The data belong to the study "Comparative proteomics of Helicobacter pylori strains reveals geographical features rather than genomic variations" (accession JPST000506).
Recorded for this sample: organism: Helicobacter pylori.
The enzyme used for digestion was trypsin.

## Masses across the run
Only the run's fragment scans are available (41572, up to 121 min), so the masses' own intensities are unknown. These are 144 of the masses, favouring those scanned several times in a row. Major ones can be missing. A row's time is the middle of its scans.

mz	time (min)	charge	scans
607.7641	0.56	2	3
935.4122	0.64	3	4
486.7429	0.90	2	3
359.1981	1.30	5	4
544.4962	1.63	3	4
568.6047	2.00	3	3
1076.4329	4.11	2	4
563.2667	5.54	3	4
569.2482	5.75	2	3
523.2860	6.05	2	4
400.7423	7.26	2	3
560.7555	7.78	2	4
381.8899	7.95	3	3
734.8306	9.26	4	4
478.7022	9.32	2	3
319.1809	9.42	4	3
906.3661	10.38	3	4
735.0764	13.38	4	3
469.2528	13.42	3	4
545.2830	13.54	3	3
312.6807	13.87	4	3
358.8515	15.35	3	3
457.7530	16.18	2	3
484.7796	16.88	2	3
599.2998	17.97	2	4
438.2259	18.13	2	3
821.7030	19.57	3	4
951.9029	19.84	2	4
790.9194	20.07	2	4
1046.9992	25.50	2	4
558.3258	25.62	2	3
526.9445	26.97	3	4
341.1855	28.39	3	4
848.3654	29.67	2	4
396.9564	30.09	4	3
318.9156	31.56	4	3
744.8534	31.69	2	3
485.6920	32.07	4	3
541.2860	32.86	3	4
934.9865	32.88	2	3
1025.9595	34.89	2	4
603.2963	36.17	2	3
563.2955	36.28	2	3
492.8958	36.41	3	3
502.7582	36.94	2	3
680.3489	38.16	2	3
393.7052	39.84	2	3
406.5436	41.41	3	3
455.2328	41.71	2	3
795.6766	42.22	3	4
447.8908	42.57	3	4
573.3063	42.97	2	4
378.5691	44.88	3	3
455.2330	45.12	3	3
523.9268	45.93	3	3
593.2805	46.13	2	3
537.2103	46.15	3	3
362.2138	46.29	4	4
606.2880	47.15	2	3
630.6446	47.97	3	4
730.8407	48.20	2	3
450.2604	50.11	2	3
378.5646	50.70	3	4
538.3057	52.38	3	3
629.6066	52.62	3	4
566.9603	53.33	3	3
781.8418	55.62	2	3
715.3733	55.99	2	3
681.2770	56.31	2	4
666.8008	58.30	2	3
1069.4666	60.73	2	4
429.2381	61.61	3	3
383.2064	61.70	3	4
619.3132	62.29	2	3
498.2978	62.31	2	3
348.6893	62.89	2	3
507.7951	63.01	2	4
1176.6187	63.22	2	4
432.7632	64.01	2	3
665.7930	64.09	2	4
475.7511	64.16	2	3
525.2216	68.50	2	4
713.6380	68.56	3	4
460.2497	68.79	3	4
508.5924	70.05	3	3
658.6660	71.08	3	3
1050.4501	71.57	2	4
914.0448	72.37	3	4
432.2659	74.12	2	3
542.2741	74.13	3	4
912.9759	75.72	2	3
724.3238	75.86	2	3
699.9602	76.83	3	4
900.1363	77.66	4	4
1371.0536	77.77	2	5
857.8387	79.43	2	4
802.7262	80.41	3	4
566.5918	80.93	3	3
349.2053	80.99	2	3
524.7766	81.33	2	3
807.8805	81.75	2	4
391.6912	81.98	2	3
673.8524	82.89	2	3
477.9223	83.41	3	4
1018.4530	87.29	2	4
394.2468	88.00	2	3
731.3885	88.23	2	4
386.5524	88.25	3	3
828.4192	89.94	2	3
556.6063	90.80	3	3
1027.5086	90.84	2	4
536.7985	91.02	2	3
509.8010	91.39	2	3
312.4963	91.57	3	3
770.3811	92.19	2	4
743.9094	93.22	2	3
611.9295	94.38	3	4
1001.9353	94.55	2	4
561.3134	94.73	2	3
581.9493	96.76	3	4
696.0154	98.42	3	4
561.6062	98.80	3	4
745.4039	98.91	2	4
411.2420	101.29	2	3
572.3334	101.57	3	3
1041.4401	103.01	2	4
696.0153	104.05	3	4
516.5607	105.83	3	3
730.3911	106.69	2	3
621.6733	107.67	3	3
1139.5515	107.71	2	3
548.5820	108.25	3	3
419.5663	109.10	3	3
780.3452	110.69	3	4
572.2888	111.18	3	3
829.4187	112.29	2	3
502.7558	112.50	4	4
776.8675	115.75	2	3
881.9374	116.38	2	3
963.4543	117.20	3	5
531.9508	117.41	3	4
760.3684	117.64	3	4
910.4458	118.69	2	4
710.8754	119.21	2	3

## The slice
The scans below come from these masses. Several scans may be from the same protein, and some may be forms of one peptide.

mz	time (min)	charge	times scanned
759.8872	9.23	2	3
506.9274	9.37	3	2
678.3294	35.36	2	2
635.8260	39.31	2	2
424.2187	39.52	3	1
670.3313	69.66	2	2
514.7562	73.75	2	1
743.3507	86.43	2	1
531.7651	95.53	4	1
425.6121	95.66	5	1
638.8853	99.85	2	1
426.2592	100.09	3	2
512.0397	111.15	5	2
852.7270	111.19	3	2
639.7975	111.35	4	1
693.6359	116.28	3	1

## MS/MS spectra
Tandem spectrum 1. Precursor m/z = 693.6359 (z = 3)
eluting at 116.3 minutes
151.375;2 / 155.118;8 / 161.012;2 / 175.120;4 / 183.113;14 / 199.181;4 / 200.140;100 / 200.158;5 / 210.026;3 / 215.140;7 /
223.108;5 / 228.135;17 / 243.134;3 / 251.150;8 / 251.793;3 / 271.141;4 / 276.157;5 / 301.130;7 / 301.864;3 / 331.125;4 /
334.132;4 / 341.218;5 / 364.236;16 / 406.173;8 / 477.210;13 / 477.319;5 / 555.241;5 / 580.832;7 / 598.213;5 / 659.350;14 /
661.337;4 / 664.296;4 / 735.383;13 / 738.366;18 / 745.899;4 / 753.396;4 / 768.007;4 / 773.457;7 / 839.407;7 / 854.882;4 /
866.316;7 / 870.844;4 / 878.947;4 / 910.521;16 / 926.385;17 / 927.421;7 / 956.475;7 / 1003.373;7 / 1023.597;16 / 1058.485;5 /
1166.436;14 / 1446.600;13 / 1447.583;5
Best match: NILENDTIYHC[+57.0215]NDAHYS (prob. 90%)
Protein: Alpha-(1,3)-fucosyltransferase (fucTa, Q9L8S4)
Ion assignments: 200.140: a2, 228.135: b2, 331.125: internal-NDT, 341.218: b3, 406.173: y3, 477.210: y4, 866.316: y7, 926.385: y15(2+), 1003.373: y8, 1166.436: y9

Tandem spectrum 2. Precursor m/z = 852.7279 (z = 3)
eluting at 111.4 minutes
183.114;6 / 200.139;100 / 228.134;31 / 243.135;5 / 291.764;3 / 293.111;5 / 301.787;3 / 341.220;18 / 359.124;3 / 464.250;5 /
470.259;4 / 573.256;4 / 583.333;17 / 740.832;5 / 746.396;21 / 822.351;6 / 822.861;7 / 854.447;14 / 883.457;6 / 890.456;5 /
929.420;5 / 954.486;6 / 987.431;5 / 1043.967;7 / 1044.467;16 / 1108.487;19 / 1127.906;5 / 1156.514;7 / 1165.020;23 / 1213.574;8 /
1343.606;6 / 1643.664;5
Compared with scan 1, the neutral mass is about 477.28 Da heavier. Recurring here: scan 1's b2 and b3. Moved by the same mass, divided by the ion's charge: that scan's y3 to 883.457 (y7 here), y4 to 954.486 (y8 here), y7 to 1343.606 (y11 here), y15(2+) to 1165.020 (y19(2+) here).
Best match: NILENDTIYHC[+57.0215]NDAHYSALHR (prob. 99%)
Protein: Alpha-(1,3)-fucosyltransferase (fucTa, Q9L8S4)
Ion assignments: 200.139: a2, 228.134: b2, 243.135: internal-LE, 341.220: b3, 470.259: b4, 583.333: y5, 740.832: y12(2+), 746.396: y6, 822.351: y13(2+), 883.457: y7, 929.420: y15(2+), 954.486: y8, 987.431: b16(2+), 1043.967: y17(2+), 1044.467: y17(2+)+i, 1108.487: y18(2+), 1156.514: y19-17(2+), 1165.020: y19(2+), 1213.574: b10, 1343.606: y11

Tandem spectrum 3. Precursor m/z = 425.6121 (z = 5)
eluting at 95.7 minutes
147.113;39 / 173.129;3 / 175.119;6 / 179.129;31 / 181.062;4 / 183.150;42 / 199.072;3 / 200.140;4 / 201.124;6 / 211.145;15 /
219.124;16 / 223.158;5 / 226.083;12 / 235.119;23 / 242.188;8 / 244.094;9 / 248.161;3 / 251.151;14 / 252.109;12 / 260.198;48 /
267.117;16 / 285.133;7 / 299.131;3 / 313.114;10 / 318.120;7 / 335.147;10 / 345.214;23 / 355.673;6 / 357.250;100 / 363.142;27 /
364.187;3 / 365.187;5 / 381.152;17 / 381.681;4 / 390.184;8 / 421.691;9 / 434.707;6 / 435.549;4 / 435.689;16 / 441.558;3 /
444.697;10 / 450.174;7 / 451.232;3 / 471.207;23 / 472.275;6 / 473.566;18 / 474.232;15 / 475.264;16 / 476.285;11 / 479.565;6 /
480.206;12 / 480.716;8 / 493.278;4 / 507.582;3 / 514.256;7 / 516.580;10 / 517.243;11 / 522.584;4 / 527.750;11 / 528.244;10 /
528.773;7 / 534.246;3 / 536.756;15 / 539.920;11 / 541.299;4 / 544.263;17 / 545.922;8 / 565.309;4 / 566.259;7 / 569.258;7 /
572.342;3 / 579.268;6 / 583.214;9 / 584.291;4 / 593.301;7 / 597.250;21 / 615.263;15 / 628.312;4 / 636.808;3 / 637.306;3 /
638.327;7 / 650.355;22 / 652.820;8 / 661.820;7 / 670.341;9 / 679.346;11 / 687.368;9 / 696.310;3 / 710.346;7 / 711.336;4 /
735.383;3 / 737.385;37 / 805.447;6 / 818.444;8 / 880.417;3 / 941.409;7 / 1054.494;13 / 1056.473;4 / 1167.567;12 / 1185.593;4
Best match: ENHPHLC[+57.0215]ALIHNESDPLK (prob. 99%)
Protein: a variant or close relative of Alpha-(1,3)-fucosyltransferase (fucTa, Q9L8S4)
Ion assignments: 147.113: y1, 179.129: y3(2+), 183.150: internal-PL-28, 211.145: internal-PL, 223.158: internal-HL-28, 226.083: b2-18, 235.119: internal-HP, 242.188: y2-18, 244.094: b2, 251.151: internal-HL, 252.109: internal-NH, 260.198: y2, 299.131: b5-18(2+), 355.673: b6-18(2+), 357.250: y3, 363.142: b3-18, 381.152: b3, 435.689: b7-18(2+), 441.558: b11(3+), 444.697: b7(2+), 471.207: b8-18(2+), 472.275: y4, 479.565: b12(3+), 480.206: b8(2+), 522.584: b13(3+), 527.750: b9-18(2+), 528.244: b9-17(2+), 536.756: b9(2+), 541.299: y5-18, 579.268: internal-PHLC[+57.0215]A, 584.291: b10-18(2+), 593.301: b10(2+), 597.250: b5-18, 615.263: b5, 652.820: b11-18(2+), 661.820: b11(2+), 670.341: y6-18, 710.346: b6-18, 941.409: b8-18, 1054.494: b9-18, 1167.567: b10-18, 1185.593: b10

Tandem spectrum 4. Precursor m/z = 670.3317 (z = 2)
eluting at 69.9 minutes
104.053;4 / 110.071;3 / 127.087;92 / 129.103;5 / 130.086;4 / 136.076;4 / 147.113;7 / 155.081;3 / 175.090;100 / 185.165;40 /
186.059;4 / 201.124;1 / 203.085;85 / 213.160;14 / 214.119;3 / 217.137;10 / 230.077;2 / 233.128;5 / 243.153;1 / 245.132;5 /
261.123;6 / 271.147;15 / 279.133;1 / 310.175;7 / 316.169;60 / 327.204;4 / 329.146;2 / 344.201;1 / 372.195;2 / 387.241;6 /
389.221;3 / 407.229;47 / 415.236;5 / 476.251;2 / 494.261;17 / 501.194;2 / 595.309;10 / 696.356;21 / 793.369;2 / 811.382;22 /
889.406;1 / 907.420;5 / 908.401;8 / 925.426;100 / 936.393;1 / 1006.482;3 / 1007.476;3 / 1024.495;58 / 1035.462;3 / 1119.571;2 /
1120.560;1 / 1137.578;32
Best match: AMLVNDTTSPYK (prob. 99%)
Protein: Alpha-(1,3)-fucosyltransferase (fucTa, Q9L8S4)
Ion assignments: 104.053: immonium M, 129.103: y1-18, 130.086: y1-17, 136.076: immonium Y, 147.113: y1, 175.090: a2, 185.165: internal-LV-28, 203.085: b2, 213.160: internal-LV, 214.119: internal-VN, 217.137: internal-ML-28, 230.077: internal-ND, 233.128: internal-PY-28, 245.132: internal-ML, 261.123: internal-PY, 310.175: y2, 316.169: b3, 327.204: internal-LVN, 329.146: internal-VND, 344.201: internal-MLV, 387.241: a4, 389.221: y3-18, 407.229: y3, 415.236: b4, 476.251: y4-18, 494.261: y4, 595.309: y5, 696.356: y6, 793.369: y7-18, 811.382: y7, 907.420: y8-18, 908.401: y8-17, 925.426: y8, 1006.482: y9-18, 1007.476: y9-17, 1024.495: y9, 1119.571: y10-18, 1120.560: y10-17, 1137.578: y10

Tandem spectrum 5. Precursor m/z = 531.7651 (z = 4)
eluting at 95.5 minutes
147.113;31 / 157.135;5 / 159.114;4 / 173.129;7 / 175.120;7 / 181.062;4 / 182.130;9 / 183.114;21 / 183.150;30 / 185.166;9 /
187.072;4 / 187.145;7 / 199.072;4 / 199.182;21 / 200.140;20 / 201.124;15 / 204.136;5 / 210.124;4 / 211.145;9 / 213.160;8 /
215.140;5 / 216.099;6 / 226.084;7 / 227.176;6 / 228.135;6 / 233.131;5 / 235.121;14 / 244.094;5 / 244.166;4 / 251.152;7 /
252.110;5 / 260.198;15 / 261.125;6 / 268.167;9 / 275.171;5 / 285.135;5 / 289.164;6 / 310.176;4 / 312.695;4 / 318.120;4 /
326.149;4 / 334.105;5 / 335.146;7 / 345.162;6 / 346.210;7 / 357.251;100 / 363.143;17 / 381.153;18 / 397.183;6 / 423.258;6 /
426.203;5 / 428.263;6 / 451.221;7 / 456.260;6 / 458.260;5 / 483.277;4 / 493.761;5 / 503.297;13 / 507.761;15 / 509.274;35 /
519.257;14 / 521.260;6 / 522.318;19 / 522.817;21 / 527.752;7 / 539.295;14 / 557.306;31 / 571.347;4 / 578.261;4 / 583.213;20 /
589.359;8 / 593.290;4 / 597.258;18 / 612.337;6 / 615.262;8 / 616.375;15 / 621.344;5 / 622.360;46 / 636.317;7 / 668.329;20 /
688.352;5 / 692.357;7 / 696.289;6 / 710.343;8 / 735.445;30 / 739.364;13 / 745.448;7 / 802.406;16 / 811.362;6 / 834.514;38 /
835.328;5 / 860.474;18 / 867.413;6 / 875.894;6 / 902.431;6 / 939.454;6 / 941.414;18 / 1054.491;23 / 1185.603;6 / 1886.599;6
The same neutral mass as scan 3, in a different charge state and at about the same time. Shared peaks include scan 3's b2, b3, b5, b10, b10(2+), y1, y2 and y3.
Best match: ENHPHLC[+57.0215]ALIHNESDPLK (prob. 99%)
Protein: a variant or close relative of Alpha-(1,3)-fucosyltransferase (fucTa, Q9L8S4)
Ion assignments: 147.113: y1, 216.099: a2, 226.084: b2-18, 244.094: b2, 260.198: y2, 345.162: internal-LC[+57.0215]A, 357.251: y3, 363.143: b3-18, 381.153: b3, 527.752: b9-18(2+), 593.290: b10(2+), 597.258: b5-18, 615.262: b5, 688.352: y6, 692.357: internal-PHLC[+57.0215]AL, 710.343: b6-18, 802.406: y7, 875.894: b15-17(2+), 939.454: y8, 941.414: b8-18, 1054.491: b9-18, 1185.603: b10
Looks chimeric with: ERGITIATSHIEYETENR/4 at m/z 530.52, with 175.120: y1, 289.164: y2, 456.260: b4, 519.257: y4, 557.306: b5, 811.362: y6

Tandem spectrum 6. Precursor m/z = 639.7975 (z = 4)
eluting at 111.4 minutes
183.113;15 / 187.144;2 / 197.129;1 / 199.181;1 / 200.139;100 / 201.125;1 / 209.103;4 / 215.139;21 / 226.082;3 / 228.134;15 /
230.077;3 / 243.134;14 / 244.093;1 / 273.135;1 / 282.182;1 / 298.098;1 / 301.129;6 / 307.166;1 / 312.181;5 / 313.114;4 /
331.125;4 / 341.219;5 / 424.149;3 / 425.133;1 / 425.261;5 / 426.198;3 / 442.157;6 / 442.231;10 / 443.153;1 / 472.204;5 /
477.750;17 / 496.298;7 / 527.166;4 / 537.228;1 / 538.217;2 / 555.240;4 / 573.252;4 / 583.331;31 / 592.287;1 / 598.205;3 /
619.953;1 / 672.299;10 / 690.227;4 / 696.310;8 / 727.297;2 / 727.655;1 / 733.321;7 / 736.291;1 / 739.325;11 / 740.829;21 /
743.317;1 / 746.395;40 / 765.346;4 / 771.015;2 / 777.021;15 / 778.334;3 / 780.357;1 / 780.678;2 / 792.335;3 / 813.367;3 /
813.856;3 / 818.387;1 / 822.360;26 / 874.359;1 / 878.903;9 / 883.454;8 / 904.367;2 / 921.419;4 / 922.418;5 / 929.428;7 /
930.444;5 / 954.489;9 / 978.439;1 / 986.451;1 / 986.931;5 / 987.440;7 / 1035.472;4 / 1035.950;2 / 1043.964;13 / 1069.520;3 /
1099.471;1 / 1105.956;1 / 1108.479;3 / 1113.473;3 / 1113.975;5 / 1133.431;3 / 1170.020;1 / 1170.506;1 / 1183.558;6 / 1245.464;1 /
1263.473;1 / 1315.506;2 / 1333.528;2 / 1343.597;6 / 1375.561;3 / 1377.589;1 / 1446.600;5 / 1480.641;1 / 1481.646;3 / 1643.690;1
Same neutral mass as scan 2, in a different charge state and at about the same time. Recurring here: that scan's y7, y8, y11, y12(2+), y13(2+), y15(2+), y17(2+) and y18(2+).
Best match: NILENDTIYHC[+57.0215]NDAHYSALHR (prob. 99%)
Protein: Alpha-(1,3)-fucosyltransferase (fucTa, Q9L8S4)
Ion assignments: 187.144: internal-TI-28, 197.129: internal-TI-18, 200.139: a2, 209.103: internal-AH, 215.139: internal-TI, 226.082: internal-EN-18, 228.134: b2, 230.077: internal-ND, 243.134: internal-LE, 244.093: internal-EN, 273.135: internal-YH-28, 298.098: internal-HC[+57.0215], 301.129: internal-YH, 312.181: y2, 313.114: internal-NDT-18, 331.125: internal-NDT, 341.219: b3, 425.261: y3, 442.231: y7(2+), 472.204: internal-LEND, 477.750: y8(2+), 496.298: y4, 527.166: internal-HC[+57.0215]ND, 583.331: y5, 592.287: y10(2+), 619.953: y15(3+), 672.299: y11(2+), 696.310: y17(3+), 739.325: y18(3+), 740.829: y12(2+), 746.395: y6, 777.021: y19(3+), 813.856: y13-17(2+), 822.360: y13(2+), 878.903: y14(2+), 883.454: y7, 929.428: y15(2+), 954.489: y8, 986.931: y16(2+), 987.440: y16(2+)+i, 1043.964: y17(2+), 1069.520: y9, 1099.471: y18-18(2+), 1108.479: y18(2+), 1183.558: y10, 1343.597: y11, 1480.641: y12

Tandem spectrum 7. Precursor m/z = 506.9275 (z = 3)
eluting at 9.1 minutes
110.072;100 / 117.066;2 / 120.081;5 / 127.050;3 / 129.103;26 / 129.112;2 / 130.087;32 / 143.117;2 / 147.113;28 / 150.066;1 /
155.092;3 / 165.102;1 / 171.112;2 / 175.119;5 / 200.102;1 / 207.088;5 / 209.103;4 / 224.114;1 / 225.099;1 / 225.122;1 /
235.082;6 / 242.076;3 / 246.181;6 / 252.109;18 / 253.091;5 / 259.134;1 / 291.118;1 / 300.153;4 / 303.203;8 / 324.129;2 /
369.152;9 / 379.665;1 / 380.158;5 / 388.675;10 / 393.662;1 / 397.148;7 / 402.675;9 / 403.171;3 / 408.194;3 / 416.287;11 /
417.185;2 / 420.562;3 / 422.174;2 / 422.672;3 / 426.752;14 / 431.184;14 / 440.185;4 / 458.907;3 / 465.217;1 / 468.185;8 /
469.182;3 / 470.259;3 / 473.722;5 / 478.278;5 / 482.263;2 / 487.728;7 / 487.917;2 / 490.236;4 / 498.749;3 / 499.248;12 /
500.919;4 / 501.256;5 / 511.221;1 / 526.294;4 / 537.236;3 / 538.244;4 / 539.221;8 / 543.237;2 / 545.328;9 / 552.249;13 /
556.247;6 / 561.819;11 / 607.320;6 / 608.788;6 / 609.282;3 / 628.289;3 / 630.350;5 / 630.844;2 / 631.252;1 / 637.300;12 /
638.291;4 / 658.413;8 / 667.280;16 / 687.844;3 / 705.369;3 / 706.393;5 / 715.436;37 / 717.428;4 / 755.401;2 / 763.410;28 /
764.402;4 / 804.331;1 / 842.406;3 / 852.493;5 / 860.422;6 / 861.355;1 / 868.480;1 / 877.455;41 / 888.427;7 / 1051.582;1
Best match: GSDHAAQHGIELGVK (prob. 99%)
Protein: Adhesin-binding fucosylated histo-blood group antigen (babB, Q7WV77)
Ion assignments: 110.072: immonium H, 117.066: a2, 127.050: b2-18, 129.103: y1-18, 130.087: y1-17, 143.117: internal-GI-28, 147.113: y1, 171.112: internal-GI, 200.102: internal-AQ, 209.103: internal-HA, 225.099: internal-DH-28, 242.076: b3-18, 246.181: y2, 253.091: internal-DH, 300.153: internal-GIE, 303.203: y3, 324.129: internal-DHA, 369.152: a4, 397.148: b4, 402.675: b8(2+), 416.287: y4, 422.174: b9-18(2+), 422.672: b9-17(2+), 426.752: y8(2+), 431.184: b9(2+), 458.907: y13(3+), 468.185: b5, 482.263: y9-17(2+), 487.728: b10(2+), 487.917: y14(3+), 500.919: parent-18(3+), 501.256: parent-17(3+), 526.294: y10(2+), 539.221: b6, 543.237: b11-18(2+), 545.328: y5, 552.249: b11(2+), 561.819: y11(2+), 608.788: b12(2+), 628.289: b13-18(2+), 630.350: y12(2+), 637.300: b13(2+), 658.413: y6, 667.280: b7, 715.436: y7, 804.331: b8, 852.493: y8, 861.355: b9, 1051.582: y10
Looks chimeric with: HNGVEFGVR/2 at m/z 507.76, with 175.119: y1, 252.109: b2, 478.278: y4, 607.320: y5, 706.393: y6, 763.410: y7, 877.455: y8

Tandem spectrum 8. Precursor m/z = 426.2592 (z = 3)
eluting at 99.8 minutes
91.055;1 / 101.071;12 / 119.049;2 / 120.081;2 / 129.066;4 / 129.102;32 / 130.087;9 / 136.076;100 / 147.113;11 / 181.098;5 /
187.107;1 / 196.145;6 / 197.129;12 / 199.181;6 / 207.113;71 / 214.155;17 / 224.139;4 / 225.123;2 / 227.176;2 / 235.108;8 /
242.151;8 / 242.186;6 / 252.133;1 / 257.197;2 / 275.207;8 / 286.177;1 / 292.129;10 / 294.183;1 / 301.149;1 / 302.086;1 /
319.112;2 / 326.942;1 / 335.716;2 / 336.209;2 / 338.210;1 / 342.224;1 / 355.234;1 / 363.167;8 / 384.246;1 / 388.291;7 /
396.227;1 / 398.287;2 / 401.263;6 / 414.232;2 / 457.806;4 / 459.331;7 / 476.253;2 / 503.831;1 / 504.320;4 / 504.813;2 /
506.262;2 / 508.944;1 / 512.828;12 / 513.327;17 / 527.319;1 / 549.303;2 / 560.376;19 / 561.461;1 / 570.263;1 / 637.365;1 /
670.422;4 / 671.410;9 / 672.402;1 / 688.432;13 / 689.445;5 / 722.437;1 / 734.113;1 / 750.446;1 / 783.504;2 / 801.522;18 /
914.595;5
Best match: AYQILQTALKK (prob. 99%)
Protein: Adhesin-binding fucosylated histo-blood group antigen (babB, Q7WV77)
Ion assignments: 101.071: immonium Q, 129.102: y1-18, 130.087: y1-17, 136.076: immonium Y, 147.113: y1, 199.181: internal-IL-28, 207.113: a2, 214.155: internal-QI-28, 227.176: internal-IL, 235.108: b2, 242.151: internal-QI, 242.186: internal-LK, 257.197: y2-18, 275.207: y2, 286.177: internal-TAL, 292.129: internal-YQ, 301.149: internal-QTA, 335.716: y6-18(2+), 336.209: y6-17(2+), 355.234: internal-QIL, 363.167: b3, 388.291: y3, 401.263: y7(2+), 414.232: internal-LQTA, 457.806: y8(2+), 459.331: y4, 476.253: b4, 512.828: y9-18(2+), 513.327: y9-17(2+), 560.376: y5, 670.422: y6-18, 671.410: y6-17, 688.432: y6, 783.504: y7-18, 801.522: y7, 914.595: y8

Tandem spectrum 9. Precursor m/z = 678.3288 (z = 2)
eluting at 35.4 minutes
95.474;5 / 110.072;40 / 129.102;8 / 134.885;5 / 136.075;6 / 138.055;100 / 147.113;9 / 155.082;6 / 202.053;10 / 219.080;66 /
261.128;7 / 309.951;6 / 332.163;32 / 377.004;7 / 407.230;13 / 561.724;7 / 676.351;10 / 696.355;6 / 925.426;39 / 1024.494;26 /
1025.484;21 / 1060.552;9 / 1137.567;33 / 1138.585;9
Compared with scan 4, the neutral mass is about 15.99 Da heavier. Recurring here: scan 4's y1, y3, y6, y8 and y9. Moved by the same mass: scan 4's b2 to 219.080, b3 to 332.163.
Best match: AM[+15.9949]LVNDTTSPYK (prob. 99%)
Protein: Alpha-(1,3)-fucosyltransferase (fucTa, Q9L8S4)
Ion assignments: 129.102: y1-18, 136.075: immonium Y, 147.113: y1, 155.082: b2-64, 219.080: b2, 261.128: internal-M[+15.9949]L, 332.163: b3, 407.230: y3, 696.355: y6, 925.426: y8, 1024.494: y9

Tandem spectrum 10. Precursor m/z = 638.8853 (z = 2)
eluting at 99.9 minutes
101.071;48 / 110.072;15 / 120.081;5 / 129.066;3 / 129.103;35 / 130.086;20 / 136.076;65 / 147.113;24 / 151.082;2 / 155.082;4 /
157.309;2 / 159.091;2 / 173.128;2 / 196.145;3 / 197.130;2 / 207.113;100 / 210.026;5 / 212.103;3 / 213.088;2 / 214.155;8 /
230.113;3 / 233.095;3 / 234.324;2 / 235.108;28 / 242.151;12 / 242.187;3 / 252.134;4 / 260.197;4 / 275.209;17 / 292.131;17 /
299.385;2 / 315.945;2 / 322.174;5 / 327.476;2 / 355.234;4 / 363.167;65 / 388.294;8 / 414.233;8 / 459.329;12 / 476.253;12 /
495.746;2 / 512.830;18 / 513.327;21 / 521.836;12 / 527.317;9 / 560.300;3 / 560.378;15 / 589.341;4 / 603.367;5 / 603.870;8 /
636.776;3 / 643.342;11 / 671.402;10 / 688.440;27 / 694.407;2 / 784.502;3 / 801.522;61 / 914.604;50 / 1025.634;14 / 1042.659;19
Same neutral mass as scan 8, at another charge and at about the same time. Recurring here: scan 8's y1, y2, y3, y4, y5, y6, y7 and y8.
Best match: AYQILQTALKK (prob. 99%)
Protein: Adhesin-binding fucosylated histo-blood group antigen (babB, Q7WV77)
Ion assignments: 101.071: immonium Q, 129.103: y1-18, 130.086: y1-17, 136.076: immonium Y, 147.113: y1, 207.113: a2, 212.103: internal-QT-18, 214.155: internal-QI-28, 230.113: internal-QT, 235.108: b2, 242.151: internal-QI, 242.187: internal-LK, 275.209: y2, 292.131: internal-YQ, 355.234: internal-QIL, 363.167: b3, 388.294: y3, 414.233: internal-LQTA, 459.329: y4, 476.253: b4, 512.830: y9-18(2+), 513.327: y9-17(2+), 521.836: y9(2+), 560.378: y5, 589.341: b5, 603.367: y10(2+), 688.440: y6, 784.502: y7-17, 801.522: y7, 914.604: y8, 1025.634: y9-17, 1042.659: y9

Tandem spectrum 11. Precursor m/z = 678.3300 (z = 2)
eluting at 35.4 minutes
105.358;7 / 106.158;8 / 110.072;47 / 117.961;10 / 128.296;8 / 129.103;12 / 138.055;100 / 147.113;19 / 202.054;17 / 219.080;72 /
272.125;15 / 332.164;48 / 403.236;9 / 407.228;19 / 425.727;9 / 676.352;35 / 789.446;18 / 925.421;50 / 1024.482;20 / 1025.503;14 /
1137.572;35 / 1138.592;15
The same precursor as scan 9 and at about the same time. Shared peaks include scan 9's b2, b3, y1, y3, y8 and y9.
Best match: AM[+15.9949]LVNDTTSPYK (prob. 90%)
Protein: Alpha-(1,3)-fucosyltransferase (fucTa, Q9L8S4)
Ion assignments: 129.103: y1-18, 147.113: y1, 219.080: b2, 332.164: b3, 407.228: y3, 925.421: y8, 1024.482: y9, 1137.572: y10

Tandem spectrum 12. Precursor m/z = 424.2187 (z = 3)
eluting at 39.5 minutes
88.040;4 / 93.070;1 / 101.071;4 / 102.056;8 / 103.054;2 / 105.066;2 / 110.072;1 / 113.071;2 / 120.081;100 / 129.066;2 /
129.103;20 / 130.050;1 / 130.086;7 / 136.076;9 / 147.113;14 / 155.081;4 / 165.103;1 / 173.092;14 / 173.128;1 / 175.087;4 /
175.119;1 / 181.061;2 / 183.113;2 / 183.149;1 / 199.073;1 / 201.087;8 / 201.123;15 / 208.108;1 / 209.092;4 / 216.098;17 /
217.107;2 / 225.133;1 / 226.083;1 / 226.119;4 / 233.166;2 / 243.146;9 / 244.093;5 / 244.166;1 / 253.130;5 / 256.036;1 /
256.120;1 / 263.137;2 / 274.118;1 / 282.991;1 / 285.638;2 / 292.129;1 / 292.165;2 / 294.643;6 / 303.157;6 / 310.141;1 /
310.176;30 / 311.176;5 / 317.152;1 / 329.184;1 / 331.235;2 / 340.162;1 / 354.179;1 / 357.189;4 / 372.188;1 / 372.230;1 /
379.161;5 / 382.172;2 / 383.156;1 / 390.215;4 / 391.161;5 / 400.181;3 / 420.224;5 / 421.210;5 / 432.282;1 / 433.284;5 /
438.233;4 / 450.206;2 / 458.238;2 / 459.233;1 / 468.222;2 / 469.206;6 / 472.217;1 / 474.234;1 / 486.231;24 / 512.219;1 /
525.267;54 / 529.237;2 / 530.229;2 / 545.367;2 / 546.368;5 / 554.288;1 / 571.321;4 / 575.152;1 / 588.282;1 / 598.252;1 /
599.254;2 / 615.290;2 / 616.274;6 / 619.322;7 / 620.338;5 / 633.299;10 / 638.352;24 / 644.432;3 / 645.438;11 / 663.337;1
Best match: NKNEFLSQYK (prob. 99%)
Protein: Alpha-(1,3)-fucosyltransferase (fucTa, Q9L8S4)
Ion assignments: 101.071: immonium Q, 102.056: immonium E, 113.071: b2-18(2+), 120.081: immonium F, 129.103: y1-18, 130.086: y1-17, 136.076: immonium Y, 147.113: y1, 173.128: internal-LS-28, 183.113: internal-LS-18, 201.123: internal-LS, 216.098: internal-SQ, 225.133: b2-18, 226.083: internal-NE-18, 226.119: b2-17, 243.146: b2, 244.093: internal-NE, 263.137: y4(2+), 292.129: internal-QY, 292.165: y2-18, 310.176: y2, 317.152: b5(2+), 329.184: internal-LSQ, 340.162: b3-17, 354.179: internal-KNE-18, 357.189: b3, 372.188: internal-KNE, 379.161: internal-SQY, 391.161: internal-NEF, 420.224: y3-18, 421.210: y3-17, 438.233: y3, 458.238: a4, 468.222: b4-18, 469.206: b4-17, 486.231: b4, 525.267: y4, 615.290: b5-18, 616.274: b5-17, 620.338: y5-18, 633.299: b5, 638.352: y5
Looks chimeric with: AEVITALK/2 at m/z 422.76, with 201.087: b2, 331.235: y3, 432.282: y4, 545.367: y5, 644.432: y6

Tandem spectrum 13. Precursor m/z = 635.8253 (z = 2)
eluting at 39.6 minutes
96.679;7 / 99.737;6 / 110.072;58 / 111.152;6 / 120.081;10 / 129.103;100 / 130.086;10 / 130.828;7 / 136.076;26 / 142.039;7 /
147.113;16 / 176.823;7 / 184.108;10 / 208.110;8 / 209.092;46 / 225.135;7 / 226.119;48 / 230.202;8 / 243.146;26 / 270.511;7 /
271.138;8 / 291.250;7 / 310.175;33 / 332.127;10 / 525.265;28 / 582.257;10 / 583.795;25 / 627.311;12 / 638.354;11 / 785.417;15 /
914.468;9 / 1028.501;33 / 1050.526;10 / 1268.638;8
Same neutral mass as scan 12, at another charge and at about the same time. Shared peaks include scan 12's b2, y1, y2, y4 and y5.
Best match: NKNEFLSQYK (prob. 99%)
Protein: Alpha-(1,3)-fucosyltransferase (fucTa, Q9L8S4)
Ion assignments: 120.081: immonium F, 129.103: y1-18, 130.086: y1-17, 136.076: immonium Y, 147.113: y1, 225.135: b2-18, 226.119: b2-17, 243.146: b2, 310.175: y2, 525.265: y4, 627.311: parent-17(2+), 638.354: y5, 785.417: y6, 914.468: y7, 1028.501: y8

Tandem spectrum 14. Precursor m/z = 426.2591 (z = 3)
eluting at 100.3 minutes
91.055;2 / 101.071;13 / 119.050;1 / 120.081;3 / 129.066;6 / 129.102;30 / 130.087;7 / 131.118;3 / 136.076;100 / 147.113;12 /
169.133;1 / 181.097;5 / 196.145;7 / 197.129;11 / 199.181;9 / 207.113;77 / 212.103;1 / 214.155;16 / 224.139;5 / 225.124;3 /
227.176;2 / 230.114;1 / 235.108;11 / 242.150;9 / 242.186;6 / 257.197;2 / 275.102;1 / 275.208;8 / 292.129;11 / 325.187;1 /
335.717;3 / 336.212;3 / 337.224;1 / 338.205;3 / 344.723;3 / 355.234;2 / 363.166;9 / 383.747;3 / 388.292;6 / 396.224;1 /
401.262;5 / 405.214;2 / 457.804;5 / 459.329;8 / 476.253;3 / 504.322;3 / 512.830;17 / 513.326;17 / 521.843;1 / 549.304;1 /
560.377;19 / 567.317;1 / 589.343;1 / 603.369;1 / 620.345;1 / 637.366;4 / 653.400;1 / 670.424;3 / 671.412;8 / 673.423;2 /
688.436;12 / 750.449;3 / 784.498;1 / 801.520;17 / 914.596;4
Same precursor as scan 8. Recurring here: that scan's y3, y4, y5, y6, y7, y7(2+), y8 and y8(2+).
Best match: AYQILQTALKK (prob. 99%)
Protein: Adhesin-binding fucosylated histo-blood group antigen (babB, Q7WV77)
Ion assignments: 101.071: immonium Q, 129.102: y1-18, 130.087: y1-17, 136.076: immonium Y, 147.113: y1, 199.181: internal-IL-28, 207.113: a2, 212.103: internal-QT-18, 214.155: internal-QI-28, 227.176: internal-IL, 230.114: internal-QT, 235.108: b2, 242.150: internal-QI, 242.186: internal-LK, 257.197: y2-18, 275.208: y2, 292.129: internal-YQ, 335.717: y6-18(2+), 336.212: y6-17(2+), 344.723: y6(2+), 355.234: internal-QIL, 363.166: b3, 388.292: y3, 401.262: y7(2+), 405.214: internal-YQI, 457.804: y8(2+), 459.329: y4, 476.253: b4, 512.830: y9-18(2+), 513.326: y9-17(2+), 521.843: y9(2+), 560.377: y5, 589.343: b5, 603.369: y10(2+), 670.424: y6-18, 671.412: y6-17, 688.436: y6, 784.498: y7-17, 801.520: y7, 914.596: y8

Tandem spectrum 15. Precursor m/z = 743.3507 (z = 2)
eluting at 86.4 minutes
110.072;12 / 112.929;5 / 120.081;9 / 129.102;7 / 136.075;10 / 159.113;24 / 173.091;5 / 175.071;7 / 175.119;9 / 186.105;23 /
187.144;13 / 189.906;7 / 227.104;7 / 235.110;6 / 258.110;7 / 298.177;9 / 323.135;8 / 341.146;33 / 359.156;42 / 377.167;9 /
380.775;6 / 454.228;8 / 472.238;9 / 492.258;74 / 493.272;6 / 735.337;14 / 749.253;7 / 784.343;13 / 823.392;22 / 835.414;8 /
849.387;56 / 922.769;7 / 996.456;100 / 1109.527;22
Best match: SSTTIFNNEPGYR (prob. 99%)
Protein: Adhesin-binding fucosylated histo-blood group antigen (babB, Q7WV77)
Ion assignments: 120.081: immonium F, 136.075: immonium Y, 175.071: b2, 175.119: y1, 227.104: internal-EP, 258.110: b3-18, 323.135: internal-NEP-18, 341.146: internal-NEP, 359.156: b4-18, 377.167: b4, 472.238: b5-18, 492.258: y4, 735.337: y6, 849.387: y7, 996.456: y8, 1109.527: y9

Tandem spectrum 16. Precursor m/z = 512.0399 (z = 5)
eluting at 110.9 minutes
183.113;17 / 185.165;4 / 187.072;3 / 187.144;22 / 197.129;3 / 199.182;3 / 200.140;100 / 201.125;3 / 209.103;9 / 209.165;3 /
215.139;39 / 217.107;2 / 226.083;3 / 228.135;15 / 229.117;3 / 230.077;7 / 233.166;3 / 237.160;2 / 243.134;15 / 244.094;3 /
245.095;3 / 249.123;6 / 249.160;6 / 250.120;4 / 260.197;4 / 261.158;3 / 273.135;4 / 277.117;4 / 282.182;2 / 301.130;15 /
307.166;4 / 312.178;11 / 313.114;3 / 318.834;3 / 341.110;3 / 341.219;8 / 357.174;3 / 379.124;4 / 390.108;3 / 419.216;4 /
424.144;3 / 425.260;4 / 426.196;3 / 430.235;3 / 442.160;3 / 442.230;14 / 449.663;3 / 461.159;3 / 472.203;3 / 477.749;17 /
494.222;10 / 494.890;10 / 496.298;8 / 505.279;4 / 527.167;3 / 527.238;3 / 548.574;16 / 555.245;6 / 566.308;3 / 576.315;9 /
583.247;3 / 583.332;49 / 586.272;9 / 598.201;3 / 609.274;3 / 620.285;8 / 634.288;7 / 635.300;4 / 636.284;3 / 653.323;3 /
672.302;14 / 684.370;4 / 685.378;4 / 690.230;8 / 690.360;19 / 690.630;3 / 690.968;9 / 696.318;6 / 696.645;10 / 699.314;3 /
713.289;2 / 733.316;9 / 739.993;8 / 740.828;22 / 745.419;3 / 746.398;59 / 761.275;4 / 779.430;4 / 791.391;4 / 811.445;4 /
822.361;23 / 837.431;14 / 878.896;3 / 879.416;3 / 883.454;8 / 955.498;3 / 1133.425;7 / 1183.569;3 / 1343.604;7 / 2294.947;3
Same neutral mass as scan 2, at another charge. The peaks in common include scan 2's b2, b3, y5, y6, y7, y11, y12(2+) and y13(2+).
Best match: NILENDTIYHC[+57.0215]NDAHYSALHR (prob. 99%)
Protein: Alpha-(1,3)-fucosyltransferase (fucTa, Q9L8S4)
Ion assignments: 187.072: internal-DA, 187.144: internal-TI-28, 197.129: internal-TI-18, 200.140: a2, 209.103: internal-AH, 215.139: internal-TI, 226.083: internal-EN-18, 228.135: b2, 230.077: internal-ND, 243.134: internal-LE, 244.094: internal-EN, 273.135: internal-YH-28, 301.130: internal-YH, 312.178: y2, 318.834: y8(3+), 341.219: b3, 357.174: y9(3+), 390.108: internal-C[+57.0215]ND, 425.260: y3, 442.230: y7(2+), 461.159: internal-YHC[+57.0215], 472.203: internal-LEND, 477.749: y8(2+), 494.222: y12(3+), 496.298: y4, 527.167: internal-HC[+57.0215]ND, 548.574: y13(3+), 566.308: y5-17, 583.332: y5, 586.272: y14(3+), 672.302: y11(2+), 696.318: y17(3+), 740.828: y12(2+), 746.398: y6, 822.361: y13(2+), 878.896: y14(2+), 883.454: y7, 1183.569: y10, 1343.604: y11

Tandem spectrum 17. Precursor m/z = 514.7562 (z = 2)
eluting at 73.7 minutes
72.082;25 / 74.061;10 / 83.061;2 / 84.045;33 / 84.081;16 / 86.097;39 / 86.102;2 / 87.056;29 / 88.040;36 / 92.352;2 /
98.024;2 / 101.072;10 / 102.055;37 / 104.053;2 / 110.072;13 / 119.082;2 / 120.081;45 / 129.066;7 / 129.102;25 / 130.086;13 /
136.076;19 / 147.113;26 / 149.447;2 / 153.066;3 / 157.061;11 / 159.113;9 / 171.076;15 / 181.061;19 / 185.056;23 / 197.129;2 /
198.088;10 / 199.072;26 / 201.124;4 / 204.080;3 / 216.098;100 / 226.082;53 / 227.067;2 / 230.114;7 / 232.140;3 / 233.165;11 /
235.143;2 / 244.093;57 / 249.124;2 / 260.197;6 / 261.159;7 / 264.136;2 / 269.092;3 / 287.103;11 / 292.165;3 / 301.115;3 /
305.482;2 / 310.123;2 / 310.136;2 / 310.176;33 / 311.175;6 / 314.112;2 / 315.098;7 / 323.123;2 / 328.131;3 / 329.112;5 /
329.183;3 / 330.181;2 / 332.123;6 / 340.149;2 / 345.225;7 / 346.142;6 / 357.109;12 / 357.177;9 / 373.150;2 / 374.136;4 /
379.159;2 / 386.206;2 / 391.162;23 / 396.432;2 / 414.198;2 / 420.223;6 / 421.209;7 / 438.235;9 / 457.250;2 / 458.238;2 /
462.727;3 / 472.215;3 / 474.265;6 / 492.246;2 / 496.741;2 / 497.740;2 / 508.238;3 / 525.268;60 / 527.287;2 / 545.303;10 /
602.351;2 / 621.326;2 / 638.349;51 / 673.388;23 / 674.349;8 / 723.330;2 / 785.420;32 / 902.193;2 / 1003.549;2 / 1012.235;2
Compared with scan 12, the neutral mass is about 242.14 Da lighter. The peaks in common include that scan's y1, y2, y3, y4 and y5. Shifted by that mass: that scan's b4 to 244.093 (b2 here), b5 to 391.162 (b3 here).
Best match: NEFLSQYK (prob. 99%)
Protein: Alpha-(1,3)-fucosyltransferase (fucTa, Q9L8S4)
Ion assignments: 84.045: immonium E-18, 84.081: immonium K-17, 86.097: immonium L/I, 87.056: a1, 101.072: immonium Q, 102.055: immonium E, 120.081: immonium F, 129.102: y1-18, 130.086: y1-17, 136.076: immonium Y, 147.113: y1, 201.124: internal-LS, 216.098: a2, 226.082: b2-18, 227.067: b2-17, 233.165: internal-FL-28, 244.093: b2, 261.159: internal-FL, 292.165: y2-18, 310.176: y2, 329.183: internal-LSQ, 373.150: b3-18, 374.136: b3-17, 379.159: internal-SQY, 391.162: b3, 420.223: y3-18, 421.209: y3-17, 438.235: y3, 492.246: internal-LSQY, 508.238: y4-17, 525.268: y4, 621.326: y5-17, 638.349: y5, 785.420: y6
Looks chimeric with: MAHNAGVSVEAELGR/3 at m/z 514.26, with 232.140: y2, 345.225: y3, 474.265: y4, 545.303: y5, 674.349: y6

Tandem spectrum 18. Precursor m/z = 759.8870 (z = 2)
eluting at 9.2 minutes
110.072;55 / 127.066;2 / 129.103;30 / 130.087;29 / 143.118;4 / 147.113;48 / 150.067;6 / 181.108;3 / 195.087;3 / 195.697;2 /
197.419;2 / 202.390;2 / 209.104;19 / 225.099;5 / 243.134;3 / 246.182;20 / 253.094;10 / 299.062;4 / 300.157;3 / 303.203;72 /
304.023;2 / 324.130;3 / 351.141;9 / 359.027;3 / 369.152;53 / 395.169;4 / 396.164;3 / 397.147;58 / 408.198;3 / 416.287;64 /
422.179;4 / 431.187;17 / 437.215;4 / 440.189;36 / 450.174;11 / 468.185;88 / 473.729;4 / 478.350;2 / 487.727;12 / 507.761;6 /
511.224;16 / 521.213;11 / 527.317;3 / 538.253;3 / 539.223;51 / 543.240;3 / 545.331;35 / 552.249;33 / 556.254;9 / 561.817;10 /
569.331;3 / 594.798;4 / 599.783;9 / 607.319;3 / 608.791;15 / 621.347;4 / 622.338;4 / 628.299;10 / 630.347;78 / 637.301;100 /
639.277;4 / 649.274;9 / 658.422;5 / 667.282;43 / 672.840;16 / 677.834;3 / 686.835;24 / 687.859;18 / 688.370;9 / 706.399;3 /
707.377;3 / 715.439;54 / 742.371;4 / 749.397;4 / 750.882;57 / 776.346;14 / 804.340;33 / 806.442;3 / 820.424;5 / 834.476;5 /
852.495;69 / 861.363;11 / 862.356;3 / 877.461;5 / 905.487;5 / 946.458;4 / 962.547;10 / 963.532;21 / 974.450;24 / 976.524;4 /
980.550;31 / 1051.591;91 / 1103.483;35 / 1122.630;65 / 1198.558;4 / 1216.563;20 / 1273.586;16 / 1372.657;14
The same neutral mass as scan 7, at another charge and at about the same time. The peaks in common include scan 7's y4, y5, y6, y7, y8, y10, y11(2+) and y12(2+).
Best match: GSDHAAQHGIELGVK (prob. 99%)
Protein: Adhesin-binding fucosylated histo-blood group antigen (babB, Q7WV77)
Ion assignments: 110.072: immonium H, 129.103: y1-18, 130.087: y1-17, 147.113: y1, 181.108: internal-HA-28, 195.087: internal-HG, 209.104: internal-HA, 225.099: internal-DH-28, 243.134: internal-IE, 246.182: y2, 253.094: internal-DH, 300.157: internal-GIE, 303.203: y3, 324.130: internal-DHA, 369.152: a4, 395.169: internal-DHAA, 397.147: b4, 408.198: internal-HAAQ, 416.287: y4, 422.179: b9-18(2+), 431.187: b9(2+), 437.215: internal-HGIE, 440.189: a5, 450.174: b5-18, 468.185: b5, 487.727: b10(2+), 511.224: a6, 521.213: b6-18, 527.317: y5-18, 539.223: b6, 543.240: b11-18(2+), 545.331: y5, 552.249: b11(2+), 561.817: y11(2+), 599.783: b12-18(2+), 608.791: b12(2+), 621.347: y12-18(2+), 628.299: b13-18(2+), 630.347: y12(2+), 637.301: b13(2+), 649.274: b7-18, 658.422: y6, 667.282: b7, 677.834: b14-18(2+), 686.835: b14(2+), 687.859: y13(2+), 715.439: y7, 750.882: parent-18(2+), 776.346: a8, 804.340: b8, 834.476: y8-18, 852.495: y8, 861.363: b9, 946.458: a10, 962.547: y9-18, 963.532: y9-17, 974.450: b10, 980.550: y9, 1051.591: y10, 1103.483: b11, 1122.630: y11, 1198.558: b12-18, 1216.563: b12, 1273.586: b13, 1372.657: b14

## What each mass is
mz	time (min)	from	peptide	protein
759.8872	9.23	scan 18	GSDHAAQHGIELGVK	babB
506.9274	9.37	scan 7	GSDHAAQHGIELGVK	babB
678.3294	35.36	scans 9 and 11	AM[+15.9949]LVNDTTSPYK	fucTa
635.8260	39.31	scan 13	NKNEFLSQYK	fucTa
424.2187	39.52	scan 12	NKNEFLSQYK	fucTa
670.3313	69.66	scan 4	AMLVNDTTSPYK	fucTa
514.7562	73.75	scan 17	NEFLSQYK	fucTa
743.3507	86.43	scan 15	SSTTIFNNEPGYR	babB
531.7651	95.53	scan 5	ENHPHLC[+57.0215]ALIHNESDPLK	a variant or close relative of fucTa
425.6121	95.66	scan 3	ENHPHLC[+57.0215]ALIHNESDPLK	a variant or close relative of fucTa
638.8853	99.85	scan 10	AYQILQTALKK	babB
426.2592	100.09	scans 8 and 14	AYQILQTALKK	babB
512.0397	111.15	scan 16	NILENDTIYHC[+57.0215]NDAHYSALHR	fucTa
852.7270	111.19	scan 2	NILENDTIYHC[+57.0215]NDAHYSALHR	fucTa
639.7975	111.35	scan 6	NILENDTIYHC[+57.0215]NDAHYSALHR	fucTa
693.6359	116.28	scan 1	NILENDTIYHC[+57.0215]NDAHYS	fucTa

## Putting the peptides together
- Scans 1, 2, 3, 4, 5, 6, 9, 11, 12, 13, 16 and 17: 6 peptides of Alpha-(1,3)-fucosyltransferase (fucTa, Q9L8S4) or of its close relatives.
- Scans 7, 8, 10, 14, 15 and 18: 3 peptides of Adhesin-binding fucosylated histo-blood group antigen (babB, Q7WV77). These scans cover residues 137-149, 179-189 and 695-709 of its 734 residues.